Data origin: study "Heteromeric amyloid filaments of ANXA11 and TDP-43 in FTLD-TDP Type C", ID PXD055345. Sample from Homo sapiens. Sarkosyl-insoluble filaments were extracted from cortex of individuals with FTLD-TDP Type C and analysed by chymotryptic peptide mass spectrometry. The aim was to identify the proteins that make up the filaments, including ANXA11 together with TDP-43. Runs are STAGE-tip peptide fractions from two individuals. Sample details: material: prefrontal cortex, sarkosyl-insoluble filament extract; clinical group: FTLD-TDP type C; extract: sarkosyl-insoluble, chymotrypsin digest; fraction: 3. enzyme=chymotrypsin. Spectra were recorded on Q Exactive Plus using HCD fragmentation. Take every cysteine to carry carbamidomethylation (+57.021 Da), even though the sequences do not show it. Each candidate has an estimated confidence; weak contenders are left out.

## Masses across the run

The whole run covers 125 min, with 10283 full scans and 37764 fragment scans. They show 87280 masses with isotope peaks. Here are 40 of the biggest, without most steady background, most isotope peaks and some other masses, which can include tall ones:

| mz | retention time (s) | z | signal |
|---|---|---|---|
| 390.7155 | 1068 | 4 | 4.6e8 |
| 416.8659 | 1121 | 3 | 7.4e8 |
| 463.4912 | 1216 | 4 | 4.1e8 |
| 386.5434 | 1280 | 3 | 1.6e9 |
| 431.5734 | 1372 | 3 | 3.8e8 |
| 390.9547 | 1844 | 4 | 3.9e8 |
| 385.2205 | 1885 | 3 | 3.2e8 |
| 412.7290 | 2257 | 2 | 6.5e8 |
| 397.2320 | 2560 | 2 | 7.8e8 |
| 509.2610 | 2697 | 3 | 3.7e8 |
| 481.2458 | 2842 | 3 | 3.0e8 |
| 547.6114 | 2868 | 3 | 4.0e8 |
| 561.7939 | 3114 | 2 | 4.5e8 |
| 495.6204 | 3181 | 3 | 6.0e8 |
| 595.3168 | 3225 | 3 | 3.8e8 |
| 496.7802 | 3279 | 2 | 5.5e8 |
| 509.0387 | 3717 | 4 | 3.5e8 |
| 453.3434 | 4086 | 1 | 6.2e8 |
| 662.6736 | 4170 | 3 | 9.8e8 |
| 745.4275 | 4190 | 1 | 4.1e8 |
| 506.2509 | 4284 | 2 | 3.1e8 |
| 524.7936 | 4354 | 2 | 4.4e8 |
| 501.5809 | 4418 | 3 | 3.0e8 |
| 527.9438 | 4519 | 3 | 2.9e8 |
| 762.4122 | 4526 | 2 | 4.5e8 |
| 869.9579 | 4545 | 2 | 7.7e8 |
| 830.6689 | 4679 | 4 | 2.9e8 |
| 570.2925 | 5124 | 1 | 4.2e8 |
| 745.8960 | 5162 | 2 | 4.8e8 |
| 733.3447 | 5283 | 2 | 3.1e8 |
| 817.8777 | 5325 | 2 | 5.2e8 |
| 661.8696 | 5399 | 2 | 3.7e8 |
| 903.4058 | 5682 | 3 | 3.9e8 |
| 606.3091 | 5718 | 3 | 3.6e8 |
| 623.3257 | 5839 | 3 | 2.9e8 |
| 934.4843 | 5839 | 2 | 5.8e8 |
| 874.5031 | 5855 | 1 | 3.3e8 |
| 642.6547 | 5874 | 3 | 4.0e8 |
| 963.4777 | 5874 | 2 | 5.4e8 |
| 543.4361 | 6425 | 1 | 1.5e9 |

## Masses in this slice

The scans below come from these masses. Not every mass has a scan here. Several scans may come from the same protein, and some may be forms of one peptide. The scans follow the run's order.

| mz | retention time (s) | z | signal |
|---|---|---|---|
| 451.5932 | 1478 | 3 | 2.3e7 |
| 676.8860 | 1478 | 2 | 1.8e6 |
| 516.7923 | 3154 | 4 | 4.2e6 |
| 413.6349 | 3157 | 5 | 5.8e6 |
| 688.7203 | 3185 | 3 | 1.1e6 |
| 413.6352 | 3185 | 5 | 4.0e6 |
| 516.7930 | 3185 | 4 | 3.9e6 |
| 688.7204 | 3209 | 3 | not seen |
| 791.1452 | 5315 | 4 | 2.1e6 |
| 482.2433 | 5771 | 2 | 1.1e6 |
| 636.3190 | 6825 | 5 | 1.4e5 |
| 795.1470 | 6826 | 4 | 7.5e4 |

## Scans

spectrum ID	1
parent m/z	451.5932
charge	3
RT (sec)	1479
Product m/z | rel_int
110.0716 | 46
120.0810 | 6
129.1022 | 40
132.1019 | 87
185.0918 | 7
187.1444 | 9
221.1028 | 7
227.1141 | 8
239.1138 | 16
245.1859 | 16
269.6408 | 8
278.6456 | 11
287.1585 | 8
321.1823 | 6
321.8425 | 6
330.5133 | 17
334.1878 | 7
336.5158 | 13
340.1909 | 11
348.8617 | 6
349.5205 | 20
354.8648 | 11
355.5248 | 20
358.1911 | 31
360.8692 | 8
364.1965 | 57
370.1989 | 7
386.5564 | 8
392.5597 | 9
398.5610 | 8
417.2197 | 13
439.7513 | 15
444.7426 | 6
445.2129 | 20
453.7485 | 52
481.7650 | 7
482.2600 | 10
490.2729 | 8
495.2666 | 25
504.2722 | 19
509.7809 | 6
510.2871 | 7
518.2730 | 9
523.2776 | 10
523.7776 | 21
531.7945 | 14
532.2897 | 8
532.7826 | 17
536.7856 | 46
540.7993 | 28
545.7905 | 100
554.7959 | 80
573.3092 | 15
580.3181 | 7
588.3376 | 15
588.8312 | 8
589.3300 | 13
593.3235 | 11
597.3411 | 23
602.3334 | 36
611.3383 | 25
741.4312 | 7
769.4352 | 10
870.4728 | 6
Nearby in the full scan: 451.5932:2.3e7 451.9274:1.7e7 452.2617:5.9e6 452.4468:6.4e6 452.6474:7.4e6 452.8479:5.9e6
Candidates, best first:
* SRNSKPVHTTIL (99%)
Protein: Calcium/calmodulin-dependent protein kinase type II subunit alpha (CAMK2A, Q9UQM7)
Matched peaks: imm H (110.0716); y(1) (132.1019); internal HT-H2O (221.1028); b(2)-NH3 (227.1141); internal HT (239.1138); y(2) (245.1859); b(5)-NH3++ (278.6456); b(5)++ (287.1585); internal PVH (334.1878); a(4) (417.2197); b(8)-H2O++ (444.7426); b(4) (445.2129); b(8)++ (453.7485); b(9)-H2O++ (495.2666); b(9)++ (504.2722); b(10)-H2O++ (545.7905); b(10)++ (554.7959); b(5) (573.3092); b(11)-H2O++ (602.3334); b(11)++ (611.3383); a(7) (741.4312); b(7) (769.4352)

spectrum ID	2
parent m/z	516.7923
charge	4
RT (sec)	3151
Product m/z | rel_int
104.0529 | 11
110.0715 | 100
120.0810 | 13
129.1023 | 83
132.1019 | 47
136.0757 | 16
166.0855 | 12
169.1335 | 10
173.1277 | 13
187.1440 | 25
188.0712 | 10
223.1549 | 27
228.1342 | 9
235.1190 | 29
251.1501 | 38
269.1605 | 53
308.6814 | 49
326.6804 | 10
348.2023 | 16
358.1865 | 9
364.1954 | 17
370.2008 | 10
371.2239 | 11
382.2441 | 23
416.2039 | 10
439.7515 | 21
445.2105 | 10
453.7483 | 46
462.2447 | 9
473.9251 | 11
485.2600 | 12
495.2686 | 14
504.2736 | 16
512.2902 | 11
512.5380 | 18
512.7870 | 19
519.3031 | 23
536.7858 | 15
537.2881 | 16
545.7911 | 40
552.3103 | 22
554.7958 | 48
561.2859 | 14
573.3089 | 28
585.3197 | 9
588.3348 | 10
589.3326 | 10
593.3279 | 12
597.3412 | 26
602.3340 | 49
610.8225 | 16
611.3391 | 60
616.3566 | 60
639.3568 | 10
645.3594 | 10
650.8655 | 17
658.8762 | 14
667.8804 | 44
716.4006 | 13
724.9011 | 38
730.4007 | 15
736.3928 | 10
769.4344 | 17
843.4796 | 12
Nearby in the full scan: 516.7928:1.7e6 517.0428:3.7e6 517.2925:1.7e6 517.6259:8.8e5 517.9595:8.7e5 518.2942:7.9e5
Relative to scan 1, the neutral mass is about 711.38 Da heavier. The peaks in common include scan 1's b(4), b(5), b(7), b(8)++, b(9)++, b(10)++, b(11)++ and y(1).
Candidates, best first:
* SRNSKPVHTTILNPHIHL (99%)
Protein: Calcium/calmodulin-dependent protein kinase type II subunit alpha (CAMK2A, Q9UQM7)
Matched peaks: imm H (110.0715); y(1) (132.1019); internal LN (228.1342); internal PH (235.1190); y(2)-H2O (251.1501); y(2) (269.1605); y(5)++ (308.6814); b(6)-H2O++ (326.6804); internal PHI (348.2023); b(3) (358.1865); b(10)+++ (370.2008); y(3) (382.2441); b(4) (445.2105); b(8)++ (453.7483); internal LNPH (462.2447); internal PHIH (485.2600); b(9)-H2O++ (495.2686); b(9)++ (504.2736); p-H2O++++ (512.2902); p-NH3++++ (512.5380); p-NH3++++ 13C (512.7870); y(4) (519.3031); b(10)-H2O++ (545.7911); b(10)++ (554.7958); b(5) (573.3089); b(11)-H2O++ (602.3340); b(11)++ (611.3391); y(5) (616.3566); y(11)-H2O++ (639.3568); b(12)-H2O++ (658.8762); b(12)++ (667.8804); b(13)++ (724.9011); y(6) (730.4007); b(7) (769.4344); y(7) (843.4796)

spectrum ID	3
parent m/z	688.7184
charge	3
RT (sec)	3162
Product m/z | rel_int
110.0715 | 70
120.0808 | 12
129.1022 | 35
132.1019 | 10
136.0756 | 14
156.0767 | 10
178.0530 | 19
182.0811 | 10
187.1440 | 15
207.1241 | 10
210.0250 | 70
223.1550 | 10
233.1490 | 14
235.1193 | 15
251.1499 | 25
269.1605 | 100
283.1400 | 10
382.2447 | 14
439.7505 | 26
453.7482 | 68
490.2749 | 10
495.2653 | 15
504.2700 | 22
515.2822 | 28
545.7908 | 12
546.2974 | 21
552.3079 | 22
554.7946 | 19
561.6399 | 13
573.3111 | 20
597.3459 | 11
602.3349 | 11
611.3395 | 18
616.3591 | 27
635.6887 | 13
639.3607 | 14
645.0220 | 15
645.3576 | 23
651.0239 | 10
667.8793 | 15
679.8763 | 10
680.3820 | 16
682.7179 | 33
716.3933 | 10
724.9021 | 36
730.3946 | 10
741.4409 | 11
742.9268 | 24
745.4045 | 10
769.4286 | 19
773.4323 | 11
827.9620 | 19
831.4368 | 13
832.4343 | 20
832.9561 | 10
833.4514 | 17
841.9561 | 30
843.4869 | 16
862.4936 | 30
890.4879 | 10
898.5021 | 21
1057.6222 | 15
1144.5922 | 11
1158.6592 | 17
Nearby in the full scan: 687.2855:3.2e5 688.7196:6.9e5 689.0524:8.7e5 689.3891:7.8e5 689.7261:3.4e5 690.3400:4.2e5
The same neutral mass as scan 2, in a different charge state and at about the same time. Recurring here: that scan's b(12)++, b(13)++, y(1), y(2), y(3), y(5), y(6) and y(7).
Candidates, best first:
* SRNSKPVHTTILNPHIHL (99%)
Protein: Calcium/calmodulin-dependent protein kinase type II subunit alpha (CAMK2A, Q9UQM7)
Matched peaks: imm H (110.0715); y(1) (132.1019); internal PH-CO (207.1241); internal PH (235.1193); y(2)-H2O (251.1499); y(2) (269.1605); y(3) (382.2447); b(8)++ (453.7482); b(9)-H2O++ (495.2653); b(9)++ (504.2700); b(10)-H2O++ (545.7908); b(10)++ (554.7946); b(5) (573.3111); b(11)-H2O++ (602.3349); b(11)++ (611.3395); y(5) (616.3591); y(11)-H2O++ (639.3607); b(12)++ (667.8793); p-H2O+++ (682.7179); b(13)-NH3++ (716.3933); b(13)++ (724.9021); y(6) (730.3946); a(7) (741.4409); b(7) (769.4286); b(14)++ (773.4323); b(15)-H2O++ (832.9561); b(15)-NH3++ (833.4514); b(15)++ (841.9561); y(7) (843.4869); b(16)++ (898.5021); y(9) (1057.6222); y(10) (1158.6592)

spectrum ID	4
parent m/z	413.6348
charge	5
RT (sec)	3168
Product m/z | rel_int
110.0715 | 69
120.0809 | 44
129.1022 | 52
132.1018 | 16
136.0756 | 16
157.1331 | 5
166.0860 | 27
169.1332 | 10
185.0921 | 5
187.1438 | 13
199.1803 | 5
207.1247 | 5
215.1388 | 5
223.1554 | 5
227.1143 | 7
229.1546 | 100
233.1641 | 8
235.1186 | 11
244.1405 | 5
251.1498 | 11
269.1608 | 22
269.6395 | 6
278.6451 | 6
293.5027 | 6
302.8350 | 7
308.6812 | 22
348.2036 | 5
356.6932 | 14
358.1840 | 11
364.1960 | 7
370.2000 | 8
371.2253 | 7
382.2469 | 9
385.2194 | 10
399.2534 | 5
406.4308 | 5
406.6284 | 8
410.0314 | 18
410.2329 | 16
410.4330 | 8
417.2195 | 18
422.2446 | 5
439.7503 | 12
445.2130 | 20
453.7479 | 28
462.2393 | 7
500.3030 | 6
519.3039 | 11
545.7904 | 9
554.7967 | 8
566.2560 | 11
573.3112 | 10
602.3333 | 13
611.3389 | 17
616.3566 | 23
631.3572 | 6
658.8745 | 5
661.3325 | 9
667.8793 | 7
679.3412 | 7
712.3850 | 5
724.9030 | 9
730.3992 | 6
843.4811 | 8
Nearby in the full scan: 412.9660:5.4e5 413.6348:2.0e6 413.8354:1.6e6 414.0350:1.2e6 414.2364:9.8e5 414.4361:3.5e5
Same neutral mass as scan 2, at another charge and at about the same time. Recurring here: scan 2's y(1), y(2), y(3), y(4), y(5), y(5)++, y(6) and y(7).
Candidates, best first:
* SRNSKPVHTTILNPHIHL (99%)
Protein: Calcium/calmodulin-dependent protein kinase type II subunit alpha (CAMK2A, Q9UQM7)
Matched peaks: imm H (110.0715); y(1) (132.1018); internal TI-CO (187.1438); internal PH-CO (207.1247); internal TI (215.1388); b(2)-NH3 (227.1143); internal PH (235.1186); b(2) (244.1405); y(2)-H2O (251.1498); y(2) (269.1608); b(5)-NH3++ (278.6451); b(8)+++ (302.8350); y(5)++ (308.6812); internal PHI (348.2036); b(3) (358.1840); b(10)+++ (370.2000); y(3) (382.2469); b(7)++ (385.2194); p-H2O^5 (410.0314); p-NH3^5 (410.2329); p-NH3^5 13C (410.4330); a(4) (417.2195); y(7)++ (422.2446); b(4) (445.2130); b(8)++ (453.7479); y(4) (519.3039); b(10)-H2O++ (545.7904); b(10)++ (554.7967); b(5) (573.3112); b(11)-H2O++ (602.3333); b(11)++ (611.3389); y(5) (616.3566); b(12)-H2O++ (658.8745); b(12)++ (667.8793); b(13)++ (724.9030); y(6) (730.3992); y(7) (843.4811)

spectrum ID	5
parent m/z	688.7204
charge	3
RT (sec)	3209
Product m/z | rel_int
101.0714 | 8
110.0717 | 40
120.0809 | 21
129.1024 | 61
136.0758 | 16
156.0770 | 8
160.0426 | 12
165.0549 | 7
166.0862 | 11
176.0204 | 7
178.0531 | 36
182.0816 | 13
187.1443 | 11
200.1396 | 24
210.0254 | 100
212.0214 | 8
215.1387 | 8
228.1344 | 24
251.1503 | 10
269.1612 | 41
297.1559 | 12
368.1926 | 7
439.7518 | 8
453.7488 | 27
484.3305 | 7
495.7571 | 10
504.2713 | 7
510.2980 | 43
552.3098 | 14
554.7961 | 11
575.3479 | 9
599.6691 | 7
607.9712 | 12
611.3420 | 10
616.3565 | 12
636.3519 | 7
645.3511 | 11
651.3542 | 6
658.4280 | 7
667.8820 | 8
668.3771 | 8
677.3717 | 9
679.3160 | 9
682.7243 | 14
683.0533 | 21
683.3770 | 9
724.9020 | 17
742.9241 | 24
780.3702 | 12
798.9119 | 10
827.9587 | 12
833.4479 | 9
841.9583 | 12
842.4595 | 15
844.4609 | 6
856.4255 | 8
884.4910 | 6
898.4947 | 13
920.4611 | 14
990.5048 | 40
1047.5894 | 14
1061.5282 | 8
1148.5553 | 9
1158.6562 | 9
Same neutral mass as scan 2, in a different charge state. Shared peaks include scan 2's b(8)++, b(9)++, b(10)++, b(11)++, b(12)++, b(13)++, y(2) and y(5).
Candidates, best first:
* SRNSKPVHTTILNPHIHL (90%)
Protein: Calcium/calmodulin-dependent protein kinase type II subunit alpha (CAMK2A, Q9UQM7)
Matched peaks: imm H (110.0717); y(2)-H2O (251.1503); y(2) (269.1612); b(8)++ (453.7488); b(9)-NH3++ (495.7571); b(9)++ (504.2713); b(10)++ (554.7961); b(11)++ (611.3420); y(5) (616.3565); b(12)++ (667.8820); b(13)++ (724.9020); b(15)-NH3++ (833.4479); b(15)++ (841.9583); b(15)++ 13C (842.4595); b(16)++ (898.4947); b(9)-NH3 (990.5048); y(10) (1158.6562)

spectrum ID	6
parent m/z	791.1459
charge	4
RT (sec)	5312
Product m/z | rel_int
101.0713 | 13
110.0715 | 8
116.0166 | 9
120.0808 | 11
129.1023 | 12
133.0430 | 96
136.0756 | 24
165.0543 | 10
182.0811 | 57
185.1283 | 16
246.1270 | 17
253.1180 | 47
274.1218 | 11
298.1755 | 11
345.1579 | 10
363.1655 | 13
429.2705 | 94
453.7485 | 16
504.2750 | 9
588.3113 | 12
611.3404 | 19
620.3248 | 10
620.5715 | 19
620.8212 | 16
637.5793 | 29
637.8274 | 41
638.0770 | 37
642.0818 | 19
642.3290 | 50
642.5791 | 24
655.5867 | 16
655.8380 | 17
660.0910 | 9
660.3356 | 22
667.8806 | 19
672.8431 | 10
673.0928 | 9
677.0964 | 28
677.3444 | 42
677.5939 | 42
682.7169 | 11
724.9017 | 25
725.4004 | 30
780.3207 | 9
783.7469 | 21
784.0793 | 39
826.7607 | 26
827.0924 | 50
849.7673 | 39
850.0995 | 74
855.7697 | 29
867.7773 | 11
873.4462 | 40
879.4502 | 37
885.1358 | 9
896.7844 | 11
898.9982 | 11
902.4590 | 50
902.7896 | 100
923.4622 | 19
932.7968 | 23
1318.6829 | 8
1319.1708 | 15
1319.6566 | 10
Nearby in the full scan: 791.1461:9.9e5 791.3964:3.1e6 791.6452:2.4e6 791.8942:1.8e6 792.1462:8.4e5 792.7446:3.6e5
Relative to scan 2, the neutral mass is about 1097.41 Da heavier. The peaks in common include that scan's b(8)++, b(9)++, b(11)++, b(12)++ and b(13)++.
Candidates, best first:
* SRNSKPVHTTILNPHIHLMGDESACIAY (90%)
Protein: Calcium/calmodulin-dependent protein kinase type II subunit alpha (CAMK2A, Q9UQM7)
Matched peaks: imm H (110.0715); imm C(cam) (133.0430); imm Y (136.0756); y(1) (182.0811); y(2) (253.1180); internal ACI (345.1579); internal TTIL (429.2705); b(8)++ (453.7485); b(9)++ (504.2750); b(11)++ (611.3404); b(12)++ (667.8806); b(18)+++ (682.7169); b(13)++ (724.9017); b(13)++ 13C (725.4004); b(21)+++ (783.7469); b(21)+++ 13C (784.0793); b(22)+++ (826.7607); b(22)+++ 13C (827.0924); b(23)+++ (855.7697); b(24)+++ (879.4502); b(25)+++ (932.7968); b(24)++ (1318.6829)

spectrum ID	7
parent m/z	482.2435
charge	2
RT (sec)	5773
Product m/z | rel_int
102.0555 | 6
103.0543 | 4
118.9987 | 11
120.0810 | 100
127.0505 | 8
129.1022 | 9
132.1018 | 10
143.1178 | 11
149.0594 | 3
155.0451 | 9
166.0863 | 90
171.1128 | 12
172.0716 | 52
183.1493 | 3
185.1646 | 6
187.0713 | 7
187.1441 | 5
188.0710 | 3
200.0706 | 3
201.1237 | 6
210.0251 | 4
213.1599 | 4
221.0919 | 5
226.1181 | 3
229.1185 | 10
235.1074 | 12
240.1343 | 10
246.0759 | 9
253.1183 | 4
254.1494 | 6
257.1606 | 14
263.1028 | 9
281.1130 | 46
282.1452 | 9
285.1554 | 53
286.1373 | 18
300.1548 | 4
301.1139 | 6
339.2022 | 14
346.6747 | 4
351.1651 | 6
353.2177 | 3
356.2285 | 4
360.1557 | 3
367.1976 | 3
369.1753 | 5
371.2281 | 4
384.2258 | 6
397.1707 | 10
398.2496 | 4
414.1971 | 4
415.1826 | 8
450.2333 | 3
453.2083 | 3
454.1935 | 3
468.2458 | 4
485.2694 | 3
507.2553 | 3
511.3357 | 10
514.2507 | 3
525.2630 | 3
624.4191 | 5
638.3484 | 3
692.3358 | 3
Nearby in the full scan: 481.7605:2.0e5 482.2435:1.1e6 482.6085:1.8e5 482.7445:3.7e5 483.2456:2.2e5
Candidates, best first:
* GNLVEGLDF (98%)
Protein: Calcium/calmodulin-dependent protein kinase type II subunit alpha (CAMK2A, Q9UQM7)
Matched peaks: imm E (102.0555); imm F (120.0810); internal GL-CO (143.1178); b(2)-NH3 (155.0451); y(1) (166.0863); internal GL (171.1128); b(2) (172.0716); internal LV-CO (185.1646); internal EG (187.0713); internal VE-CO (201.1237); internal LV (213.1599); internal VE (229.1185); a(3) (257.1606); y(2)-H2O (263.1028); y(2) (281.1130); internal EGL-H2O (282.1452); b(3) (285.1554); internal VEG (286.1373); internal EGL (300.1548); a(4) (356.2285); b(4)-NH3 (367.1976); b(4) (384.2258); internal EGLD (415.1826)

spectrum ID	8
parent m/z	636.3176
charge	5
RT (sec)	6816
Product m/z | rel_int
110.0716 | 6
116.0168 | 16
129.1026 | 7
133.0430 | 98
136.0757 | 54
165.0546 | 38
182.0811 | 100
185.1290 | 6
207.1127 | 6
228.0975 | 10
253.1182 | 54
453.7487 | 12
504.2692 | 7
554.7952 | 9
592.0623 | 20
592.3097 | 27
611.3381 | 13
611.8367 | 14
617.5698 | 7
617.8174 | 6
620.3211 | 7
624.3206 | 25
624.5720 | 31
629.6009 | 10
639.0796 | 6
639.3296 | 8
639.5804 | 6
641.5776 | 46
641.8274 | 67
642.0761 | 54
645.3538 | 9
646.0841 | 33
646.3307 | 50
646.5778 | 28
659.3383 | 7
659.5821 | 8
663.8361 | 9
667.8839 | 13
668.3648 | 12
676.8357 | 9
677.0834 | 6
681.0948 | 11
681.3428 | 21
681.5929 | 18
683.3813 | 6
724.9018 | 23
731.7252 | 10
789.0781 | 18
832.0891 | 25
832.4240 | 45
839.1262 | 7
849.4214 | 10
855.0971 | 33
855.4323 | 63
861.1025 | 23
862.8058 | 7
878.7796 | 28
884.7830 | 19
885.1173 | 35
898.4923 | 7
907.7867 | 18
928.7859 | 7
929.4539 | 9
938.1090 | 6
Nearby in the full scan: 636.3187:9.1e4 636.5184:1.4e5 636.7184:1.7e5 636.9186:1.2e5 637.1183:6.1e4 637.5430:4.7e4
Against scan 6, the neutral mass is about 16.00 Da heavier. Shared peaks include scan 6's b(8)++, b(9)++, b(11)++, b(12)++, b(13)++, y(1) and y(2). Moved by the same mass, divided by the ion's charge: that scan's b(21)+++ to 789.0781, b(22)+++ to 832.0891, b(23)+++ to 861.1025, b(24)+++ to 884.7830.
Candidates, best first:
* SRNSKPVHTTILNPHIHLM[Oxidation]GDESACIAY (98%)
Protein: Calcium/calmodulin-dependent protein kinase type II subunit alpha (CAMK2A, Q9UQM7)
Matched peaks: imm H (110.0716); imm C(cam) (133.0430); imm Y (136.0757); y(1) (182.0811); y(2) (253.1182); b(8)++ (453.7487); b(9)++ (504.2692); b(10)++ (554.7952); b(11)++ (611.3381); b(11)++ 13C (611.8367); b(12)++ (667.8839); b(13)++ (724.9018); b(19)+++ (731.7252); b(21)+++ (789.0781); b(22)+++ (832.0891); b(22)+++ 13C (832.4240); b(23)+++ (861.1025); b(24)+++ (884.7830); b(24)+++ 13C (885.1173); b(16)++ (898.4923)

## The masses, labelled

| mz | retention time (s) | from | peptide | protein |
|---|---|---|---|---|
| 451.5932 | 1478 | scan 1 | SRNSKPVHTTIL | CAMK2A |
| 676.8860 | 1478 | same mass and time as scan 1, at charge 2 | SRNSKPVHTTIL | CAMK2A |
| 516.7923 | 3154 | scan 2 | SRNSKPVHTTILNPHIHL | CAMK2A |
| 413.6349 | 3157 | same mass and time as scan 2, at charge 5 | SRNSKPVHTTILNPHIHL | CAMK2A |
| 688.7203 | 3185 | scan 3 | SRNSKPVHTTILNPHIHL | CAMK2A |
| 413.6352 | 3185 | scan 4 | SRNSKPVHTTILNPHIHL | CAMK2A |
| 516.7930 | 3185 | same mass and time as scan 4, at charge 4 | SRNSKPVHTTILNPHIHL | CAMK2A |
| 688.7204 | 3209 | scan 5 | SRNSKPVHTTILNPHIHL | CAMK2A |
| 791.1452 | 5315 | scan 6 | SRNSKPVHTTILNPHIHLMGDESACIAY | CAMK2A |
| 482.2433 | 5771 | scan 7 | GNLVEGLDF | CAMK2A |
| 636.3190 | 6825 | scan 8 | SRNSKPVHTTILNPHIHLM[Oxidation]GDESACIAY | CAMK2A |
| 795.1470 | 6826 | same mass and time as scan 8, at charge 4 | SRNSKPVHTTILNPHIHLM[Oxidation]GDESACIAY | CAMK2A |

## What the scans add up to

- Scans 1, 2, 3, 4, 5, 6, 7 and 8: 4 peptides of Calcium/calmodulin-dependent protein kinase type II subunit alpha (CAMK2A, Q9UQM7). These scans cover residues 386-394 and 404-431 of its 478 residues.